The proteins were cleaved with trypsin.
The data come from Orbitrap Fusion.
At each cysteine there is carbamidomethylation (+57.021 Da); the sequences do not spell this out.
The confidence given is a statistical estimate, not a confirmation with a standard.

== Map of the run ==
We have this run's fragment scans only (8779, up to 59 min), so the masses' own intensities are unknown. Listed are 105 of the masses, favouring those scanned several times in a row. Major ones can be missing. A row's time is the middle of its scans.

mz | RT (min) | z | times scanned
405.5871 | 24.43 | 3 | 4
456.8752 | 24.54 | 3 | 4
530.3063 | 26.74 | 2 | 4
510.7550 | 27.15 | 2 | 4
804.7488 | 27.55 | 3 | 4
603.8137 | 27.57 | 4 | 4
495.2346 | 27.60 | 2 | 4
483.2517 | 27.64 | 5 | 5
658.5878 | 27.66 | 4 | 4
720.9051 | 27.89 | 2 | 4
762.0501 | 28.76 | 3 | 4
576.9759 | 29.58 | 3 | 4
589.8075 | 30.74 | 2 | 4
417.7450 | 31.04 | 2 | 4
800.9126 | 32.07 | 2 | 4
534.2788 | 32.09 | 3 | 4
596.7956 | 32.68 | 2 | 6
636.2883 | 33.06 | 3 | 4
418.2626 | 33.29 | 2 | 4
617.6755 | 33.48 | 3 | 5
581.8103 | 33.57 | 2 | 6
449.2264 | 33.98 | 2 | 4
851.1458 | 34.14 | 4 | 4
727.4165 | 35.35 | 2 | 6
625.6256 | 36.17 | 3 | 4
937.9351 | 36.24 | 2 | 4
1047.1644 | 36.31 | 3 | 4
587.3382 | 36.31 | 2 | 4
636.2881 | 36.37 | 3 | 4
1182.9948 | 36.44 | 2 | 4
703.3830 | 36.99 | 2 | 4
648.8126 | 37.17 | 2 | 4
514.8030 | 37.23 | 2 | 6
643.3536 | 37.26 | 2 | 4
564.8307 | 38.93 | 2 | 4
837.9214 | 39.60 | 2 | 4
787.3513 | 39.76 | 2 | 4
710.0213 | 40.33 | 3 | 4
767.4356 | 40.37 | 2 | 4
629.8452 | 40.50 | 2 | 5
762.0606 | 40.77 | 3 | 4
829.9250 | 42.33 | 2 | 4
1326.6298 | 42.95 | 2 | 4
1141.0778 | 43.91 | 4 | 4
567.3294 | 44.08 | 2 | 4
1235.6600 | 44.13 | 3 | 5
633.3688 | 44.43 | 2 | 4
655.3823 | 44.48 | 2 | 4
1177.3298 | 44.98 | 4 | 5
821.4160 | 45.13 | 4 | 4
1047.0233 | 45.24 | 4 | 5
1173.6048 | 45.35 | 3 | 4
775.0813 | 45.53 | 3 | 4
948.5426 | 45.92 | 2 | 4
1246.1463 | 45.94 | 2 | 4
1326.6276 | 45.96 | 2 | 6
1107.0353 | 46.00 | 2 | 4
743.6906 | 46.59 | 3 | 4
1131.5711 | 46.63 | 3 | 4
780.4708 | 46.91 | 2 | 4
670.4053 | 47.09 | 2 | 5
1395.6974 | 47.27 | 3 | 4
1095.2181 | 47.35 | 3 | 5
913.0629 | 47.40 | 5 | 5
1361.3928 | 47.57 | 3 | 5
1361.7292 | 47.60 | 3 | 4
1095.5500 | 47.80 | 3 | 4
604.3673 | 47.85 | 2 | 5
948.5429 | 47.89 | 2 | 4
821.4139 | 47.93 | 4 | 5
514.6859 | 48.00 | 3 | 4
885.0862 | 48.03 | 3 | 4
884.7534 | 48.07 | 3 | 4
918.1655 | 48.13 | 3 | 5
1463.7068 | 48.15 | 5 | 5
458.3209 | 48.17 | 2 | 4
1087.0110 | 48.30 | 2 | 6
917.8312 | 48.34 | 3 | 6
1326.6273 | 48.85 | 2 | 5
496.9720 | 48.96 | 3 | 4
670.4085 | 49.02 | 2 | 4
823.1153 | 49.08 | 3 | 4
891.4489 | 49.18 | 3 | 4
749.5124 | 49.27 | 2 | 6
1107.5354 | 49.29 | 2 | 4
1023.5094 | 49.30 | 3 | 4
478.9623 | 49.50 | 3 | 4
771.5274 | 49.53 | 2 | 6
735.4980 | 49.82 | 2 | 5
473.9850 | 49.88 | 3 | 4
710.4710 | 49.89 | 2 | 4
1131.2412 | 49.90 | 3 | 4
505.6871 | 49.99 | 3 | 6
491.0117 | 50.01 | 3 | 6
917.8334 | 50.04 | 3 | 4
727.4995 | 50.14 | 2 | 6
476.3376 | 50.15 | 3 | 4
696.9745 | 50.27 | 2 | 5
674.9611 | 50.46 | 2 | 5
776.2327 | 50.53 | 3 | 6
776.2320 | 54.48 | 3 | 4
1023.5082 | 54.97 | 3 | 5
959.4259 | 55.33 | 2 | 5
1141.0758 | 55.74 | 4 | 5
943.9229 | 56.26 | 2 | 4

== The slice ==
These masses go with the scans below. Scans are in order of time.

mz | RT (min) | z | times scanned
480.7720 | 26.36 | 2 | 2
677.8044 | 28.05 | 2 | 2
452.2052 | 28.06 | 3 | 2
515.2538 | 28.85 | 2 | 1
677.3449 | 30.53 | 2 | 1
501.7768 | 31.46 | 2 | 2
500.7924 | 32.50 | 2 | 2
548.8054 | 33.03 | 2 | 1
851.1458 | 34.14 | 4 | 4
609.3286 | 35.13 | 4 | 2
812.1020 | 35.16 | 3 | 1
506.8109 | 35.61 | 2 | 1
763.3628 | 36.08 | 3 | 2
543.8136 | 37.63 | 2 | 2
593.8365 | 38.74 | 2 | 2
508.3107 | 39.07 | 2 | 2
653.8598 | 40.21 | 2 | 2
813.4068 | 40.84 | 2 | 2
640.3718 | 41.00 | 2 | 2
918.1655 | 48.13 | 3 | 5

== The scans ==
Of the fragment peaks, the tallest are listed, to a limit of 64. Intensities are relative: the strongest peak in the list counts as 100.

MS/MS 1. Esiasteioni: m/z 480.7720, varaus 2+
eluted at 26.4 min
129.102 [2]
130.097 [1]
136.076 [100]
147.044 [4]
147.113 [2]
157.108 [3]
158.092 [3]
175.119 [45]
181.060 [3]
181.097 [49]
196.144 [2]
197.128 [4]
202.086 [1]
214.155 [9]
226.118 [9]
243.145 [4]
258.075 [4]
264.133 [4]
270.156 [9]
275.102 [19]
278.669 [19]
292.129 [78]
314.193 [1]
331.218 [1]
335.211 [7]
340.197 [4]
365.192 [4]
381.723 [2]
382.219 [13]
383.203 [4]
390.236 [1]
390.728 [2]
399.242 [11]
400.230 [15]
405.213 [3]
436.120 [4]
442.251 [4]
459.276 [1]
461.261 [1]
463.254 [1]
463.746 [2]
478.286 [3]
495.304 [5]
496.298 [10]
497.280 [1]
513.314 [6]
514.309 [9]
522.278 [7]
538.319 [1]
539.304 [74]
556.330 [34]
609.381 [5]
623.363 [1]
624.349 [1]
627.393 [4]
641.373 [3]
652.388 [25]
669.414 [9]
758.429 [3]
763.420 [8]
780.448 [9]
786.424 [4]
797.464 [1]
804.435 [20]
Labelled peaks:
* 136.076 = Y immonium
* 157.108 = y1-H2O+
* 158.092 = y1-NH3+
* 175.119 = y1+
* 226.118 = PQ internal
* 264.133 = a2+
* 270.156 = y4-NH3++
* 275.102 = b2-NH3+
* 278.669 = y4++
* 292.129 = b2+
* 314.193 = y2-NH3+
* 331.218 = y2+
* 335.211 = y5++
* 382.219 = PQR internal
* 390.728 = y6-NH3++
* 399.242 = y6++
* 405.213 = b3+
* 442.251 = y3-NH3+
* 459.276 = y3+
* 495.304 = IPQR internal
* 538.319 = y4-H2O+
* 539.304 = y4-NH3+
* 556.330 = y4+
* 652.388 = y5-NH3+
* 669.414 = y5+
* 758.429 = a6+
* 780.448 = y6-NH3+
* 786.424 = b6+
Potential peptides:
- YQIPQRR, 99%

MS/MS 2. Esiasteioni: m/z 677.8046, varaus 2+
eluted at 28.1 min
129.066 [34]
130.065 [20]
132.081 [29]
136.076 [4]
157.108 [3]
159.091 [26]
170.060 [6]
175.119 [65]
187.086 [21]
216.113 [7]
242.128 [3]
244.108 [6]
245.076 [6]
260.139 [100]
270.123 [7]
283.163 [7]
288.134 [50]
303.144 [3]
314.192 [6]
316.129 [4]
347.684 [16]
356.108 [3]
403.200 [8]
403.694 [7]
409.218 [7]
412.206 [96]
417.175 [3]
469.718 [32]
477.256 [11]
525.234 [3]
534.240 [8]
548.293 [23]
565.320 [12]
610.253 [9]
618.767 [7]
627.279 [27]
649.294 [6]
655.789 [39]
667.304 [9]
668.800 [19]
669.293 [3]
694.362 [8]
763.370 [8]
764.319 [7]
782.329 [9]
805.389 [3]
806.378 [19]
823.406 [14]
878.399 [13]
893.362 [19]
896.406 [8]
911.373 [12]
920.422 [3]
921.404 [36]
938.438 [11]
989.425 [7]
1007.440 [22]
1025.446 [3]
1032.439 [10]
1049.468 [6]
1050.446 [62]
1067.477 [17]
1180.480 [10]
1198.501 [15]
Labelled peaks:
* 136.076 = Y immonium
* 157.108 = y1-H2O+
* 159.091 = W immonium
* 175.119 = y1+
* 245.076 = ED internal
* 260.139 = a2+
* 270.123 = b2-H2O+
* 288.134 = b2+
* 314.192 = y2-NH3+
* 316.129 = WE internal
* 347.684 = y5++
* 403.200 = y6-H2O++
* 403.694 = y6-NH3++
* 412.206 = y6++
* 417.175 = b3+
* 469.718 = y7++
* 477.256 = y3-NH3+
* 525.234 = y8-H2O++
* 534.240 = y8++
* 548.293 = y4-NH3+
* 565.320 = y4+
* 618.767 = y9-NH3++
* 627.279 = y9++
* 668.800 = precursor-H2O++
* 669.293 = precursor-NH3++
* 694.362 = y5+
* 805.389 = y6-H2O+
* 806.378 = y6-NH3+
* 823.406 = y6+
* 920.422 = y7-H2O+
* 921.404 = y7-NH3+
* 938.438 = y7+
* 1049.468 = y8-H2O+
* 1050.446 = y8-NH3+
* 1067.477 = y8+
* 1180.480 = b9+
Potential peptides:
- TWEDEEAYRR, 99%

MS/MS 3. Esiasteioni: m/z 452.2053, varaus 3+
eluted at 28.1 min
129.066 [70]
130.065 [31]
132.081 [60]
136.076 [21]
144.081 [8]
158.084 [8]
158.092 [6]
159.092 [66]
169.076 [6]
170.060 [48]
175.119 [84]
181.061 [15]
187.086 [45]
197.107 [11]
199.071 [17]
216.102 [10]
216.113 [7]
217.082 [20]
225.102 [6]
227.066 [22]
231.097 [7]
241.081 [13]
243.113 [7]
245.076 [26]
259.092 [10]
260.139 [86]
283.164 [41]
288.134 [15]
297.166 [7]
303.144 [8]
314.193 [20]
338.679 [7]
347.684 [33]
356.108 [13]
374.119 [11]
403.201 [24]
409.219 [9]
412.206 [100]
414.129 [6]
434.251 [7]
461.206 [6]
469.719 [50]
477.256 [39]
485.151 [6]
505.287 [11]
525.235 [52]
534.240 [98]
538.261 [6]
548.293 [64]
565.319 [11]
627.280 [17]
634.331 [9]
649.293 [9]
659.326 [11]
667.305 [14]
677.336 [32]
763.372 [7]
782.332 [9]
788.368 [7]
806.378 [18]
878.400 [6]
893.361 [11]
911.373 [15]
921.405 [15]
The same neutral mass as scan 2, in a different charge state and at about the same time. Recurring here: that scan's b2+, y1+, y4+, y5++, y6++, y7++, y8++ and y9++.
Labelled peaks:
* 136.076 = Y immonium
* 158.092 = y1-NH3+
* 159.092 = W immonium
* 175.119 = y1+
* 217.082 = ED-CO internal
* 227.066 = ED-H2O internal
* 231.097 = EE-CO internal
* 241.081 = EE-H2O internal
* 245.076 = ED internal
* 259.092 = EE internal
* 260.139 = a2+
* 283.164 = y4++
* 288.134 = b2+
* 314.193 = y2-NH3+
* 338.679 = y5-H2O++
* 347.684 = y5++
* 356.108 = EDE-H2O internal
* 374.119 = EDE internal
* 403.201 = y6-H2O++
* 412.206 = y6++
* 461.206 = y7-NH3++
* 469.719 = y7++
* 477.256 = y3-NH3+
* 525.235 = y8-H2O++
* 534.240 = y8++
* 548.293 = y4-NH3+
* 565.319 = y4+
* 627.280 = y9++
* 677.336 = y5-NH3+
* 806.378 = y6-NH3+
* 921.405 = y7-NH3+
Potential peptides:
- TWEDEEAYRR, 99%

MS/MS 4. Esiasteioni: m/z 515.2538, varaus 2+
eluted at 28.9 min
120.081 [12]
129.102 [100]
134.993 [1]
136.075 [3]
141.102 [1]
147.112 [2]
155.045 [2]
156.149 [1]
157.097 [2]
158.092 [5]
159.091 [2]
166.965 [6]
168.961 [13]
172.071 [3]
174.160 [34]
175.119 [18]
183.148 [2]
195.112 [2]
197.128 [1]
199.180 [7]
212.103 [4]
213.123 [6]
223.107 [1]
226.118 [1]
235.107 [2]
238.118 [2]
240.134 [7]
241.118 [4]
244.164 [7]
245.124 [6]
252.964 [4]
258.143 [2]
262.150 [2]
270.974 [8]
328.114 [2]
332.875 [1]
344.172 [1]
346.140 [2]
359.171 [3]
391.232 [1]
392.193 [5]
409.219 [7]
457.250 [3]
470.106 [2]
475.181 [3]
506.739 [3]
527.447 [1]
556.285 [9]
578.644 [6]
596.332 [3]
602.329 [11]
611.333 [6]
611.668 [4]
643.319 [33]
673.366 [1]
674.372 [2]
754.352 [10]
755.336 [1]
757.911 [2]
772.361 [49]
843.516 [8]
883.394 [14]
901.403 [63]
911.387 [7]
Labelled peaks:
* 120.081 = F immonium
* 158.092 = y1-NH3+
* 175.119 = y1+
* 235.107 = SF internal
* 240.134 = b2-H2O+
* 241.118 = b2-NH3+
* 245.124 = y2-NH3+
* 258.143 = b2+
* 262.150 = y2+
* 392.193 = y3-NH3+
* 409.219 = y3+
* 506.739 = precursor-NH3++
* 556.285 = y4+
* 643.319 = y5+
* 754.352 = y6-H2O+
* 755.336 = y6-NH3+
* 772.361 = y6+
* 883.394 = y7-H2O+
* 901.403 = y7+
Potential peptides:
- KEESFFSR, 99%

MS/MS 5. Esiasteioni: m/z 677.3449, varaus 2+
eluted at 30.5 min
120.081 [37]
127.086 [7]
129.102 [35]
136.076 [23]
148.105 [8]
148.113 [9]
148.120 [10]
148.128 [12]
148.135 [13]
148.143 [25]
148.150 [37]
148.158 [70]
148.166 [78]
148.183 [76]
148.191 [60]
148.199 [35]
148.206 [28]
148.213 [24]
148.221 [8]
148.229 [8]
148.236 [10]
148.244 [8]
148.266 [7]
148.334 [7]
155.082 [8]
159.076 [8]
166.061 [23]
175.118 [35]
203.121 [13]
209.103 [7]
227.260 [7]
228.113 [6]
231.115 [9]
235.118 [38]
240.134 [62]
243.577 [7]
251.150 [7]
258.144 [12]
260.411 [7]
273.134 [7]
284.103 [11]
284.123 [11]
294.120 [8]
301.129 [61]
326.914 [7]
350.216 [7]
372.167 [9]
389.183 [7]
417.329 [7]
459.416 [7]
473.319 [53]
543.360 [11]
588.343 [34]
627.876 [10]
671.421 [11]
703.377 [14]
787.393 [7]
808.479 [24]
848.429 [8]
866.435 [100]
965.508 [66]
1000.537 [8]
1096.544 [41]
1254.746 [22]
Labelled peaks:
* 136.076 = Y immonium
* 159.076 = b2+
* 175.118 = y1+
* 240.134 = b3-H2O+
* 258.144 = b3+
* 389.183 = b4+
* 473.319 = y4+
* 588.343 = y5+
* 703.377 = y6+
* 848.429 = y7-H2O+
* 866.435 = y7+
* 965.508 = y8+
* 1096.544 = y9+
Potential peptides:
- ASVMVYDDGLKR, 99%

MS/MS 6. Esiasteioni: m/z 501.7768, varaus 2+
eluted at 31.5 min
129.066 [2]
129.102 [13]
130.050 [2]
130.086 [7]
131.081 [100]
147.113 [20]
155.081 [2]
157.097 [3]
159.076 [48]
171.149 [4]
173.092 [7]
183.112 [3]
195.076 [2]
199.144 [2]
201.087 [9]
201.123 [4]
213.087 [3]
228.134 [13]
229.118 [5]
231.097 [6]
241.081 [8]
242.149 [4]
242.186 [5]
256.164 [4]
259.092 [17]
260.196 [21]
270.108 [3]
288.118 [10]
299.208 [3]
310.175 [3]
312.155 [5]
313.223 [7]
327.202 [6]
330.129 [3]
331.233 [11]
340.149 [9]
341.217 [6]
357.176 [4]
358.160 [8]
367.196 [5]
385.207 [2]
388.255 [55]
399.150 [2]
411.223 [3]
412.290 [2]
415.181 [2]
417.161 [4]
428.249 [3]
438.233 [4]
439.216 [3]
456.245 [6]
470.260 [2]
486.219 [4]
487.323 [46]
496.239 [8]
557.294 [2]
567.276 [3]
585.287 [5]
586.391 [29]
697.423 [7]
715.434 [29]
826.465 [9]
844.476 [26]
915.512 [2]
Labelled peaks:
* 129.066 = GA internal
* 129.102 = y1-H2O+
* 130.086 = y1-NH3+
* 131.081 = a2+
* 147.113 = y1+
* 157.097 = VG internal
* 159.076 = b2+
* 171.149 = VV-CO internal
* 173.092 = AE-CO internal
* 199.144 = VV internal
* 201.087 = AE internal
* 201.123 = EV-CO internal
* 228.134 = VGA internal
* 229.118 = EV internal
* 231.097 = EE-CO internal
* 241.081 = EE-H2O internal
* 242.149 = GAL internal
* 242.186 = y2-H2O+
* 256.164 = VVG internal
* 259.092 = EE internal
* 260.196 = y2+
* 270.108 = b3-H2O+
* 288.118 = b3+
* 313.223 = y3-H2O+
* 327.202 = VVGA internal
* 330.129 = AEE internal
* 331.233 = y3+
* 340.149 = EEV-H2O internal
* 341.217 = VGAL internal
* 358.160 = EEV internal
* 385.207 = EVVG internal
* 388.255 = y4+
* 399.150 = b4-H2O+
* 417.161 = b4+
* 487.323 = y5+
* 586.391 = y6+
* 697.423 = y7-H2O+
* 715.434 = y7+
* 826.465 = y8-H2O+
* 844.476 = y8+
* 915.512 = y9+
Potential peptides:
- SAEEVVGALK, 99%

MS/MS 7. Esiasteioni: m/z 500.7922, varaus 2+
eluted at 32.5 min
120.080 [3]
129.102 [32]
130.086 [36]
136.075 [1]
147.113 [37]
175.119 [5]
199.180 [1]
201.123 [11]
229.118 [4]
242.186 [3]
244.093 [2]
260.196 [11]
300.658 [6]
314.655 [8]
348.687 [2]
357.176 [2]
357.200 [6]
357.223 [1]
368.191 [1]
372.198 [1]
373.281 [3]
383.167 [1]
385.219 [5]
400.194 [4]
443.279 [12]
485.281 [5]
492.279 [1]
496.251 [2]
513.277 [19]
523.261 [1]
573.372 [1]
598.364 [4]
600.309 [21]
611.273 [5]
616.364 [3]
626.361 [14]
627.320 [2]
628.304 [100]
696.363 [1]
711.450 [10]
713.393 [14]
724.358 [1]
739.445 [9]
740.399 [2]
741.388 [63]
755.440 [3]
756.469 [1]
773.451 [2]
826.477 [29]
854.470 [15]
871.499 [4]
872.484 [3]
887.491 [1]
Labelled peaks:
* 129.102 = y1-H2O+
* 130.086 = y1-NH3+
* 147.113 = y1+
* 201.123 = a2+
* 229.118 = b2+
* 242.186 = y2-H2O+
* 244.093 = NE internal
* 260.196 = y2+
* 314.655 = b5++
* 357.176 = NEL internal
* 357.223 = a3+
* 368.191 = b3-NH3+
* 373.281 = y3+
* 385.219 = b3+
* 400.194 = RNE internal
* 443.279 = y7++
* 492.279 = precursor-NH3++
* 513.277 = LRNE internal
* 600.309 = a5+
* 611.273 = b5-NH3+
* 616.364 = y5+
* 628.304 = b5+
* 713.393 = a6+
* 724.358 = b6-NH3+
* 741.388 = b6+
* 755.440 = y6-NH3+
* 826.477 = a7+
* 854.470 = b7+
Potential peptides:
- DLRNELLK, 99%

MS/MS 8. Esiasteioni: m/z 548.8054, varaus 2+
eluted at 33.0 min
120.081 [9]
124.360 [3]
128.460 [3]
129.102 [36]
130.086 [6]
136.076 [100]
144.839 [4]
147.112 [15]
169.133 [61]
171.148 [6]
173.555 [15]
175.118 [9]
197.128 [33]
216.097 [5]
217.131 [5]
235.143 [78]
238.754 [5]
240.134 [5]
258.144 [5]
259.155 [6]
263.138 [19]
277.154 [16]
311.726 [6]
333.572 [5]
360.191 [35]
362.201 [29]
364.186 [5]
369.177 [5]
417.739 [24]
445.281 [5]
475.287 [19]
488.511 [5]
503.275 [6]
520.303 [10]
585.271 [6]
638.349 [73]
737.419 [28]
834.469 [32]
Labelled peaks:
* 129.102 = y1-H2O+
* 130.086 = y1-NH3+
* 136.076 = Y immonium
* 147.112 = y1+
* 169.133 = VP-CO internal
* 197.128 = VP internal
* 216.097 = SQ internal
* 235.143 = a2+
* 258.144 = y2-NH3+
* 263.138 = b2+
* 277.154 = YL internal
* 360.191 = b3+
* 362.201 = y3+
* 364.186 = YLS internal
* 417.739 = y7++
* 475.287 = y4+
* 638.349 = y5+
* 737.419 = y6+
* 834.469 = y7+
Potential peptides:
- YVPVYLSQK, 99%

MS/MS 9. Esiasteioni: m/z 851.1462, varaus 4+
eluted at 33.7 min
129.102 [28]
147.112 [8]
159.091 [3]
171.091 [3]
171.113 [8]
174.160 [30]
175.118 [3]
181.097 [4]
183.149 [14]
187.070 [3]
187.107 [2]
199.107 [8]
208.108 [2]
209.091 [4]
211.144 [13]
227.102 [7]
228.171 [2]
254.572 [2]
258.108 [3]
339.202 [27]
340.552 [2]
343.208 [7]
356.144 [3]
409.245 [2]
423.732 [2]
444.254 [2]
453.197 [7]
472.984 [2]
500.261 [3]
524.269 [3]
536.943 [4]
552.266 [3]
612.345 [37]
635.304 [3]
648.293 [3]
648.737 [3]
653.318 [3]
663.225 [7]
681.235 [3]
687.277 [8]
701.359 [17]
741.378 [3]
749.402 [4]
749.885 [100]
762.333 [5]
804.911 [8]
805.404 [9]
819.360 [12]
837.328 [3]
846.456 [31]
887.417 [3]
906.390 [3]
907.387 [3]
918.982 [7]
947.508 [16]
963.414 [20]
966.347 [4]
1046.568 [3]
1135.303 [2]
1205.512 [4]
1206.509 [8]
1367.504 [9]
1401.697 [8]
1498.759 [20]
Labelled peaks: -
Potential peptides: no confident match

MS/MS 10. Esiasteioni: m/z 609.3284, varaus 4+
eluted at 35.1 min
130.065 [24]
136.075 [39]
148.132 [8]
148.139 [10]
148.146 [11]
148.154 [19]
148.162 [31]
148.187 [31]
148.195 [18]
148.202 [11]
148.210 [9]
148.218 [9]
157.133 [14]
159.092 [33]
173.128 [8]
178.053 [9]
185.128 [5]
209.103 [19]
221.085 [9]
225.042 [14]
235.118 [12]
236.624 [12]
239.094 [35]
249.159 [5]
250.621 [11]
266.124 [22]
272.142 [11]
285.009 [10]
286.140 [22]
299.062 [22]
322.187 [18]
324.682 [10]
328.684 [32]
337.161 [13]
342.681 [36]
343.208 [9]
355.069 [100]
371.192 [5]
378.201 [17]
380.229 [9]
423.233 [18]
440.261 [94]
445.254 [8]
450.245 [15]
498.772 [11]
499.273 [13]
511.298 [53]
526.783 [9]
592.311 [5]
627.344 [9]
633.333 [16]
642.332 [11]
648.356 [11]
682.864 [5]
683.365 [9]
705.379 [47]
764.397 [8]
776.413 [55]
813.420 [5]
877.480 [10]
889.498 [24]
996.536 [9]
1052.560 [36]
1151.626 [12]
Labelled peaks:
* 136.075 = Y immonium
* 157.133 = a2+
* 159.092 = W immonium
* 185.128 = b2+
* 209.103 = AH internal
* 235.118 = PH internal
* 266.124 = HQ internal
* 322.187 = b3+
* 324.682 = y6++
* 337.161 = AHQ internal
* 342.681 = b6++
* 343.208 = y3+
* 378.201 = b7++
* 423.233 = y4-NH3+
* 440.261 = y4+
* 445.254 = y9++
* 450.245 = b4+
* 498.772 = b10++
* 499.273 = b10++ M+1
* 511.298 = y5+
* 526.783 = y10++
* 633.333 = b12-H2O++
* 642.332 = b12++
* 648.356 = y6+
* 682.864 = b13-H2O++
* 705.379 = y7+
* 764.397 = b14-H2O++
* 776.413 = y8+
* 889.498 = y9+
* 996.536 = b10+
* 1052.560 = y10+
* 1151.626 = y11+
Potential peptides:
- LAHQPHALGAWTVYLAGHAPPAR, 99%

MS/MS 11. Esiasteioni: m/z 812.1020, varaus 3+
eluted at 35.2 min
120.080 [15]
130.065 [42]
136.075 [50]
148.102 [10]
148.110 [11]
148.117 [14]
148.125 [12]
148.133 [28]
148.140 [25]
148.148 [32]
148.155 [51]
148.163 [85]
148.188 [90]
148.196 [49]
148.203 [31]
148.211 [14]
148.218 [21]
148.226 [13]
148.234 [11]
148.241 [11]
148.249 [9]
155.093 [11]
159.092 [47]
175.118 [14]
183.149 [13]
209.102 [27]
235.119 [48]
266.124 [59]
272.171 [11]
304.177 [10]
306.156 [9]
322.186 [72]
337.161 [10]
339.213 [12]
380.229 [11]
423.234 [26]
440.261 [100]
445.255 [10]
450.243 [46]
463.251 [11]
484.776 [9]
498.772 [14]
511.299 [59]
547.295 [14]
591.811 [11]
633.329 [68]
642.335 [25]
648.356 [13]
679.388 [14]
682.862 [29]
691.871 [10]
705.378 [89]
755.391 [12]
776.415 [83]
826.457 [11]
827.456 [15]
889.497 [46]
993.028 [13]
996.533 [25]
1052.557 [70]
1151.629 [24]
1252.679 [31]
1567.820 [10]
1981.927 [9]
The same neutral mass as scan 10, at another charge and at about the same time. Recurring here: that scan's y5+, y6+, y7+, y8+, y9+, y9++, y10+ and y11+.
Labelled peaks:
* 136.075 = Y immonium
* 159.092 = W immonium
* 175.118 = y1+
* 209.102 = AH internal
* 235.119 = PH internal
* 266.124 = HQ internal
* 304.177 = b3-H2O+
* 306.156 = PHA internal
* 322.186 = b3+
* 337.161 = AHQ internal
* 423.234 = y4-NH3+
* 440.261 = y4+
* 445.255 = y9++
* 450.243 = b4+
* 463.251 = b9++
* 498.772 = b10++
* 511.299 = y5+
* 547.295 = b5+
* 591.811 = b11++
* 633.329 = b12-H2O++
* 642.335 = b12++
* 648.356 = y6+
* 682.862 = b13-H2O++
* 691.871 = b13++
* 705.378 = y7+
* 755.391 = b7+
* 776.415 = y8+
* 889.497 = y9+
* 993.028 = y19++
* 996.533 = b10+
* 1052.557 = y10+
* 1151.629 = y11+
* 1252.679 = y12+
Potential peptides:
- LAHQPHALGAWTVYLAGHAPPAR, 99%

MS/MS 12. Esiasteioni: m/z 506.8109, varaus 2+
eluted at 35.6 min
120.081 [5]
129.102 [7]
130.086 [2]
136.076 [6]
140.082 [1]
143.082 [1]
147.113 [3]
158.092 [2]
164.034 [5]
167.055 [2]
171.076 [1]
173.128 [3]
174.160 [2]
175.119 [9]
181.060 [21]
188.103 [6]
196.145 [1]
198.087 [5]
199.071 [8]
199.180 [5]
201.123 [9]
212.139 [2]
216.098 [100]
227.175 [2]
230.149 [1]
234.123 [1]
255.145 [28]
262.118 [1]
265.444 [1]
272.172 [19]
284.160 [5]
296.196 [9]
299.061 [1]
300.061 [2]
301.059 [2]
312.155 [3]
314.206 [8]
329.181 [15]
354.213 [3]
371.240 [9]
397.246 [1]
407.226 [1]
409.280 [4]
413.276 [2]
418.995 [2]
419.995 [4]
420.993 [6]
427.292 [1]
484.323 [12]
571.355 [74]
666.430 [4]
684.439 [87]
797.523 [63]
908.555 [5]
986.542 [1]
Labelled peaks:
* 158.092 = y1-NH3+
* 173.128 = IS-CO internal
* 175.119 = y1+
* 188.103 = a2+
* 198.087 = b2-H2O+
* 199.071 = b2-NH3+
* 199.180 = II-CO internal
* 201.123 = IS internal
* 216.098 = b2+
* 227.175 = II internal
* 255.145 = y2-NH3+
* 272.172 = y2+
* 296.196 = IIS-H2O internal
* 312.155 = b3-NH3+
* 314.206 = IIS internal
* 329.181 = b3+
* 354.213 = y3-NH3+
* 371.240 = y3+
* 397.246 = SIVP internal
* 413.276 = ISIV internal
* 427.292 = IISI internal
* 484.323 = y4+
* 571.355 = y5+
* 666.430 = y6-H2O+
* 684.439 = y6+
* 797.523 = y7+
* 908.555 = y8-NH3+
Potential peptides:
- SQIISIVPR, 99%

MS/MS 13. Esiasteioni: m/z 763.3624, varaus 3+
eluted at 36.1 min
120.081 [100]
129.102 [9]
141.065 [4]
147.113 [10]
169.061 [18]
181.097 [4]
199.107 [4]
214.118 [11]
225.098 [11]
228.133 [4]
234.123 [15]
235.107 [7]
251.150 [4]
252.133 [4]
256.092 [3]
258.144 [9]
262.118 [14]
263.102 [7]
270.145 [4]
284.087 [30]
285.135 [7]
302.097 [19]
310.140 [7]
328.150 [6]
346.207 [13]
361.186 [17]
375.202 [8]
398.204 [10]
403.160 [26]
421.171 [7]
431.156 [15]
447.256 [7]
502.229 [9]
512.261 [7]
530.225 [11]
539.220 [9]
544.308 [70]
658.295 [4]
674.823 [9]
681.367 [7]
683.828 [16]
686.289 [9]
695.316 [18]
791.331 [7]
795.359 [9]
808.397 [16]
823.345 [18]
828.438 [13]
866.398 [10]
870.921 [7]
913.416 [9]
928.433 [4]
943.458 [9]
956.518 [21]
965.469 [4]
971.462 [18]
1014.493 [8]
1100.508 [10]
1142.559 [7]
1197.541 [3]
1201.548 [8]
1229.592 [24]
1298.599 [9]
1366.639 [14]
Labelled peaks:
* 120.081 = F immonium
* 129.102 = y1-H2O+
* 147.113 = y1+
* 169.061 = b2-H2O+
* 181.097 = PT-H2O internal
* 199.107 = PT internal
* 214.118 = VN internal
* 225.098 = HS internal
* 234.123 = NF-CO internal
* 235.107 = DF-CO internal
* 251.150 = IH internal
* 252.133 = PTA-H2O internal
* 258.144 = y2-NH3+
* 262.118 = NF internal
* 263.102 = DF internal
* 270.145 = PTA internal
* 284.087 = b3-H2O+
* 285.135 = FH internal
* 302.097 = b3+
* 346.207 = y3+
* 361.186 = FVN internal
* 375.202 = NFI internal
* 398.204 = PTAQ internal
* 431.156 = b4-H2O+
* 447.256 = y4+
* 512.261 = NFIH internal
* 530.225 = b5-H2O+
* 544.308 = y5+
* 674.823 = y12-H2O++
* 681.367 = y6+
* 683.828 = y12++
* 791.331 = b7-H2O+
* 795.359 = b14-H2O++
* 828.438 = y7+
* 870.921 = y15++
* 943.458 = y8+
* 1014.493 = y9+
* 1142.559 = y10+
* 1229.592 = y11+
* 1366.639 = y12+
Potential peptides:
- EGDFVNFIHSQADFHPTAQK, 99%

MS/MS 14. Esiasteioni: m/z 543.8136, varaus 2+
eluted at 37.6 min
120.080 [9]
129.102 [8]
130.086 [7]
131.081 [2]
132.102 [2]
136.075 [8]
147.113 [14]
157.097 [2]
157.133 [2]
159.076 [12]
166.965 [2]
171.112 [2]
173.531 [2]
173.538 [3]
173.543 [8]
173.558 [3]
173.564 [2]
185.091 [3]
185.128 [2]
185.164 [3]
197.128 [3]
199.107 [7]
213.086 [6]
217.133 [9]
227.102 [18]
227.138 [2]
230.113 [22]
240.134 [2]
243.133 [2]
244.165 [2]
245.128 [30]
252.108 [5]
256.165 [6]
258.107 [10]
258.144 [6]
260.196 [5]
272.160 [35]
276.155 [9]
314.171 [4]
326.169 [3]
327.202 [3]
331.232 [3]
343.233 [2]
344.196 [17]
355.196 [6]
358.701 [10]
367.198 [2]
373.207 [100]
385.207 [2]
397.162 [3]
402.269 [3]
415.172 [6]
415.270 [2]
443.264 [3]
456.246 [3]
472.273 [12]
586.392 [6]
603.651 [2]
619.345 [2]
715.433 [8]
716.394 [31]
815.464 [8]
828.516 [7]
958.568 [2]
Labelled peaks:
* 120.080 = F immonium
* 129.102 = y1-H2O+
* 130.086 = y1-NH3+
* 131.081 = a2+
* 147.113 = y1+
* 159.076 = b2+
* 171.112 = GI internal
* 197.128 = VP internal
* 199.107 = PE-CO internal
* 217.133 = PF-CO internal
* 227.102 = PE internal
* 244.165 = a3+
* 245.128 = PF internal
* 258.144 = y2-H2O+
* 272.160 = b3+
* 276.155 = y2+
* 326.169 = VPE internal
* 344.196 = VPF internal
* 355.196 = y3-H2O+
* 358.701 = y6++
* 373.207 = y3+
* 443.264 = VPFV internal
* 472.273 = y4+
* 619.345 = y5+
* 716.394 = y6+
* 815.464 = y7+
Potential peptides:
- TGIVPFVPEK, 99%

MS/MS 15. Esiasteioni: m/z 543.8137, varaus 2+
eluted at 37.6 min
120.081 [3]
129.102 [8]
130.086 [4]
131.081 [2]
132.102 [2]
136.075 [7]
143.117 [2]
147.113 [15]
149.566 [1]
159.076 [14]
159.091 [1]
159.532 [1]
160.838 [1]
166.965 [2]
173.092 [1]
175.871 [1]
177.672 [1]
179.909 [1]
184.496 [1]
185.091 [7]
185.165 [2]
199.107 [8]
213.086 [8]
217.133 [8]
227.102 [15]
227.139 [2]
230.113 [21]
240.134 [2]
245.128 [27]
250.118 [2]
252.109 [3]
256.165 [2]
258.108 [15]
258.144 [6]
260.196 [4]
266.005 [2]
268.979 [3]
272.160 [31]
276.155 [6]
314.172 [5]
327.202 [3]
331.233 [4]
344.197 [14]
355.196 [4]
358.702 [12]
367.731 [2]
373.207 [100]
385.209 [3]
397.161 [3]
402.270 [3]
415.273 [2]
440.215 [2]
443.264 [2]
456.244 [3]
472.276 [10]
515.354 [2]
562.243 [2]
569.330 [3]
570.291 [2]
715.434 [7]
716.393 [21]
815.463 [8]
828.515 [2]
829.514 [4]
Same precursor as scan 14 and at about the same time. The peaks in common include that scan's b3+, y1+, y2+, y3+, y4+, y6+, y6++ and y7+.
Labelled peaks:
* 120.081 = F immonium
* 129.102 = y1-H2O+
* 130.086 = y1-NH3+
* 131.081 = a2+
* 147.113 = y1+
* 159.076 = b2+
* 199.107 = PE-CO internal
* 217.133 = PF-CO internal
* 227.102 = PE internal
* 245.128 = PF internal
* 258.144 = y2-H2O+
* 272.160 = b3+
* 276.155 = y2+
* 344.197 = VPF internal
* 355.196 = y3-H2O+
* 358.702 = y6++
* 373.207 = y3+
* 443.264 = VPFV internal
* 472.276 = y4+
* 570.291 = PFVPE internal
* 716.393 = y6+
* 815.463 = y7+
Potential peptides:
- TGIVPFVPEK, 99%

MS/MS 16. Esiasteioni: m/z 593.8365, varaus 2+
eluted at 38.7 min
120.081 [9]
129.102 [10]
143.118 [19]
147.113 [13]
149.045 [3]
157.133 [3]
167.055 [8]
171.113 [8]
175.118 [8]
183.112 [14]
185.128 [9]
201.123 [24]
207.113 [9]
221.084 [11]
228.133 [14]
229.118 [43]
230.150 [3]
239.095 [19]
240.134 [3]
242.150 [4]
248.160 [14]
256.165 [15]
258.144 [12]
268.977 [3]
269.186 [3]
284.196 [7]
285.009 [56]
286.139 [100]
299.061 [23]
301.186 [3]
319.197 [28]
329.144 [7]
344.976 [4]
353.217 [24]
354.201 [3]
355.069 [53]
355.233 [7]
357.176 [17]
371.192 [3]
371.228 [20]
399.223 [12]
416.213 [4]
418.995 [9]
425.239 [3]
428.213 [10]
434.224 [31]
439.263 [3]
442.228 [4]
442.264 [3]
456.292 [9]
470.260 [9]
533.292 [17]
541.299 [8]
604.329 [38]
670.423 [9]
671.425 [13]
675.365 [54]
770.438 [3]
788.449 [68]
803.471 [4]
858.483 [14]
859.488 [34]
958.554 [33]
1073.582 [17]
Labelled peaks:
* 129.102 = y1-H2O+
* 143.118 = GI-CO internal
* 147.113 = y1+
* 157.133 = LA-CO internal
* 171.113 = GI internal
* 185.128 = LA internal
* 201.123 = a2+
* 229.118 = b2+
* 230.150 = y2-H2O+
* 242.150 = AAV internal
* 248.160 = y2+
* 256.165 = LAA internal
* 258.144 = a3+
* 284.196 = GIL internal
* 286.139 = b3+
* 301.186 = y3-H2O+
* 319.197 = y3+
* 355.233 = GILA internal
* 357.176 = AAVD internal
* 371.228 = a4+
* 399.223 = b4+
* 416.213 = y4-H2O+
* 434.224 = y4+
* 442.264 = y9-H2O++
* 533.292 = y5+
* 604.329 = y6+
* 675.365 = y7+
* 770.438 = y8-H2O+
* 788.449 = y8+
* 958.554 = y10+
* 1073.582 = y11+
Potential peptides:
- IDGILAAVDATK, 99%

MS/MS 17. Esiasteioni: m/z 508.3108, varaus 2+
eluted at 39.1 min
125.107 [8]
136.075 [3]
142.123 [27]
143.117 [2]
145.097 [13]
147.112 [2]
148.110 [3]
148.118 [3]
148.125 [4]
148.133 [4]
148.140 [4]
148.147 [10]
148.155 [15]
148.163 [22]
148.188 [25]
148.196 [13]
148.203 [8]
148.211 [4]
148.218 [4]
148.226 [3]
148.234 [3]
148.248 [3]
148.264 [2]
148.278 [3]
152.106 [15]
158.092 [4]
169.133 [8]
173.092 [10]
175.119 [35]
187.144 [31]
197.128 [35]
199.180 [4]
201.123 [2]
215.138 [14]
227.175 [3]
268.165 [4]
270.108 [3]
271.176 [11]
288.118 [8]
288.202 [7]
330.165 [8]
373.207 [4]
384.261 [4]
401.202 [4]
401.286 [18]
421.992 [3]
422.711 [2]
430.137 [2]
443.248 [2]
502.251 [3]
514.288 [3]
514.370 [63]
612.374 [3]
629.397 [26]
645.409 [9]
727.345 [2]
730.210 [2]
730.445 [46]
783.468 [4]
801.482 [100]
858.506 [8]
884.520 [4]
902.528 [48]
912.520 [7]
Labelled peaks:
* 145.097 = TA-CO internal
* 158.092 = y1-NH3+
* 173.092 = TA internal
* 175.119 = y1+
* 187.144 = a2+
* 197.128 = b2-H2O+
* 199.180 = LL-CO internal
* 215.138 = b2+
* 227.175 = LL internal
* 268.165 = b3-H2O+
* 270.108 = ATD-H2O internal
* 271.176 = y2-NH3+
* 288.118 = ATD internal
* 288.202 = y2+
* 330.165 = TDL internal
* 384.261 = y3-NH3+
* 401.202 = ATDL internal
* 401.286 = y3+
* 443.248 = TDLL internal
* 502.251 = b5+
* 514.370 = y4+
* 612.374 = y5-NH3+
* 629.397 = y5+
* 730.445 = y6+
* 783.468 = y7-H2O+
* 801.482 = y7+
* 884.520 = y8-H2O+
* 902.528 = y8+
Potential peptides:
- LTATDLLLR, 99%

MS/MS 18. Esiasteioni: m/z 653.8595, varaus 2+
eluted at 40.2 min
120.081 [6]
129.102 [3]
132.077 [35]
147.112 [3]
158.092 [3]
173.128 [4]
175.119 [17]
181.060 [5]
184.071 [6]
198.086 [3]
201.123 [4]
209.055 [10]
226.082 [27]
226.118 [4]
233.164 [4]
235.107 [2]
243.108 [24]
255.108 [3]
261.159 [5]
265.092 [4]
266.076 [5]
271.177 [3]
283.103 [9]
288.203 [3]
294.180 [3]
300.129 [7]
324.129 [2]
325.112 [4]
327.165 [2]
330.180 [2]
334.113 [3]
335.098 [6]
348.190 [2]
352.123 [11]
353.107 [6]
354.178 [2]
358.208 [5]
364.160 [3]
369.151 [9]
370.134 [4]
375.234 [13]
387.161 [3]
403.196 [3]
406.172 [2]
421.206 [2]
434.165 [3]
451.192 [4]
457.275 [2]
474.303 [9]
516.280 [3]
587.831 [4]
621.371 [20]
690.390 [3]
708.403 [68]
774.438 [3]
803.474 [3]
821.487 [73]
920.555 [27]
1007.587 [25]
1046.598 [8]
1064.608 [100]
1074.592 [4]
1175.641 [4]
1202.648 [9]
Labelled peaks:
* 120.081 = F immonium
* 158.092 = y1-NH3+
* 173.128 = LS-CO internal
* 175.119 = y1+
* 201.123 = LS internal
* 226.082 = b2-NH3+
* 235.107 = SF internal
* 243.108 = b2+
* 271.177 = y2-NH3+
* 283.103 = b3-NH3+
* 288.203 = y2+
* 300.129 = b3+
* 330.180 = LSF-H2O internal
* 348.190 = LSF internal
* 358.208 = y3-NH3+
* 369.151 = b4-H2O+
* 370.134 = b4-NH3+
* 375.234 = y3+
* 387.161 = b4+
* 421.206 = SFVS internal
* 457.275 = y4-NH3+
* 474.303 = y4+
* 587.831 = y11-H2O++
* 621.371 = y5+
* 690.390 = y6-H2O+
* 708.403 = y6+
* 803.474 = y7-H2O+
* 821.487 = y7+
* 920.555 = y8+
* 1007.587 = y9+
* 1046.598 = y10-H2O+
* 1064.608 = y10+
* 1175.641 = y11-NH3+
Potential peptides:
- NQGSVLSFVSIR, 99%

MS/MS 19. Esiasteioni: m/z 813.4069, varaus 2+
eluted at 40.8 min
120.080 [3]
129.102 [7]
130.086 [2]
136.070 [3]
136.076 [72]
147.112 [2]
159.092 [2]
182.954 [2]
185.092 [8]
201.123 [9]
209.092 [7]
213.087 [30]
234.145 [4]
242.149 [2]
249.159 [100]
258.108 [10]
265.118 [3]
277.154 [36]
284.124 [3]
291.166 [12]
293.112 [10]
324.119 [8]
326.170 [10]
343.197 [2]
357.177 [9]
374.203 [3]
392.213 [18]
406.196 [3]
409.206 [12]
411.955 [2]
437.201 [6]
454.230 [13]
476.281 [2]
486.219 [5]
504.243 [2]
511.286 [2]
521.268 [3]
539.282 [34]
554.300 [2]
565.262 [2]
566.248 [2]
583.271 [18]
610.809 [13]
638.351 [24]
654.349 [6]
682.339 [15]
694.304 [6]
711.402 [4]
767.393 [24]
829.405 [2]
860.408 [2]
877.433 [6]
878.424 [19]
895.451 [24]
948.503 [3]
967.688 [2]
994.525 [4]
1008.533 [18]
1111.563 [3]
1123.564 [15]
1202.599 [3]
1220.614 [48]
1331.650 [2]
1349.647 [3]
Labelled peaks:
* 120.080 = F immonium
* 129.102 = y1-H2O+
* 130.086 = y1-NH3+
* 136.076 = Y immonium
* 147.112 = y1+
* 185.092 = PD-CO internal
* 213.087 = PD internal
* 234.145 = y2+
* 242.149 = IQ internal
* 249.159 = a2+
* 258.108 = QE internal
* 265.118 = YE-CO internal
* 277.154 = b2+
* 291.166 = y3+
* 293.112 = YE internal
* 326.170 = PDI internal
* 357.177 = DIQ internal
* 374.203 = y4-H2O+
* 392.213 = y4+
* 406.196 = b3+
* 454.230 = PDIQ internal
* 486.219 = DIQE internal
* 504.243 = QEVF internal
* 521.268 = y5-H2O+
* 539.282 = y5+
* 583.271 = PDIQE internal
* 610.809 = y11++
* 638.351 = y6+
* 682.339 = PDIQEV internal
* 767.393 = y7+
* 877.433 = y8-H2O+
* 878.424 = y8-NH3+
* 895.451 = y8+
* 1008.533 = y9+
* 1123.564 = y10+
* 1202.599 = y11-H2O+
* 1220.614 = y11+
* 1331.650 = y12-H2O+
* 1349.647 = y12+
Potential peptides:
- LYEPDIQEVFTGSK, 99%

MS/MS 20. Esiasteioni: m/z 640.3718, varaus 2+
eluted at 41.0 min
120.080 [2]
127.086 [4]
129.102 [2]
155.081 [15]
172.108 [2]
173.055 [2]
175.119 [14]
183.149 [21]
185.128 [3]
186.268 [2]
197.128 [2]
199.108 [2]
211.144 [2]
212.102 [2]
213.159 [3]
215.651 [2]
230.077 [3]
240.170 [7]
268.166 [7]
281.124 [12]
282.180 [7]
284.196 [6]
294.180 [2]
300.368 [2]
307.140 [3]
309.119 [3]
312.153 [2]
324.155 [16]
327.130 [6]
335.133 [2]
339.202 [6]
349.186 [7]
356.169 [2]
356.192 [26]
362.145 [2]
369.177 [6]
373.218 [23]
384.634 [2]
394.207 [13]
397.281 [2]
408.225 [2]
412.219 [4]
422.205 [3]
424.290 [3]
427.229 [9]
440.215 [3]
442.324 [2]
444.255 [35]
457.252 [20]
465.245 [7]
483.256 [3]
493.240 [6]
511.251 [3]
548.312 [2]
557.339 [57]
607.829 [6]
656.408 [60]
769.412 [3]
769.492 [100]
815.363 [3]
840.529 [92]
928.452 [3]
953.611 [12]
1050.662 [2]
Labelled peaks:
* 127.086 = GP-CO internal
* 155.081 = GP internal
* 173.055 = b2+
* 175.119 = y1+
* 183.149 = PI-CO internal
* 185.128 = IA internal
* 199.108 = PT internal
* 211.144 = PI internal
* 213.159 = LV internal
* 230.077 = b3+
* 268.166 = GPI internal
* 282.180 = PIA internal
* 284.196 = ALV internal
* 309.119 = b4-H2O+
* 327.130 = b4+
* 339.202 = GPIA internal
* 356.192 = y3-NH3+
* 373.218 = y3+
* 397.281 = IALV internal
* 412.219 = a5+
* 422.205 = b5-H2O+
* 427.229 = y4-NH3+
* 440.215 = b5+
* 444.255 = y4+
* 483.256 = a6+
* 493.240 = b6-H2O+
* 511.251 = b6+
* 557.339 = y5+
* 656.408 = y6+
* 769.492 = y7+
* 840.529 = y8+
* 953.611 = y9+
* 1050.662 = y10+
Potential peptides:
- GDGPIALVLAPTR, 99%

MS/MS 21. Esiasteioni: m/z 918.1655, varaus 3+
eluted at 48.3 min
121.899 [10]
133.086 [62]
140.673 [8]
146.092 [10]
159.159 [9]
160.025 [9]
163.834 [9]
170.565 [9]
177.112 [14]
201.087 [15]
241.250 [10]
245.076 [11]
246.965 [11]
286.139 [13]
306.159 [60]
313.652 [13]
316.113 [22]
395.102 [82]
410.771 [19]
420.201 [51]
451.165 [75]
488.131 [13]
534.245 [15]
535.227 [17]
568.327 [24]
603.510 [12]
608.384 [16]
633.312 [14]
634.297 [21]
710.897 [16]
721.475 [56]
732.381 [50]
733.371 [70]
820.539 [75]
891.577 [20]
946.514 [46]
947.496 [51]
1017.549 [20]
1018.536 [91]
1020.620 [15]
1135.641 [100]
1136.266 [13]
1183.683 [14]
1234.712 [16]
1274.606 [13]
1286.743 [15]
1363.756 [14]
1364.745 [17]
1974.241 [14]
Labelled peaks: -
Potential peptides: unidentified

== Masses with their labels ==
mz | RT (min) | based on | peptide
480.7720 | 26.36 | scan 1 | YQIPQRR
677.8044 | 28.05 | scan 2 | TWEDEEAYRR
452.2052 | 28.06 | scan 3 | TWEDEEAYRR
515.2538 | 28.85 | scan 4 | KEESFFSR
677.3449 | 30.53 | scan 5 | ASVMVYDDGLKR
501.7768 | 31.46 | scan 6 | SAEEVVGALK
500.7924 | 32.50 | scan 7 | DLRNELLK
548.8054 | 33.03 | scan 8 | YVPVYLSQK
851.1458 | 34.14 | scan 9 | unknown
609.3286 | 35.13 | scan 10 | LAHQPHALGAWTVYLAGHAPPAR
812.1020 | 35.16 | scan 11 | LAHQPHALGAWTVYLAGHAPPAR
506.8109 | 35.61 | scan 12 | SQIISIVPR
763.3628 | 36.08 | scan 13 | EGDFVNFIHSQADFHPTAQK
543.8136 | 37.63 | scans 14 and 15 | TGIVPFVPEK
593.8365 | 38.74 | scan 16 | IDGILAAVDATK
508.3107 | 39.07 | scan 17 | LTATDLLLR
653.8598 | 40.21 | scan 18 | NQGSVLSFVSIR
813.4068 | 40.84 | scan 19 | LYEPDIQEVFTGSK
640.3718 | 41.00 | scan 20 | GDGPIALVLAPTR
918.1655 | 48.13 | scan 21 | unknown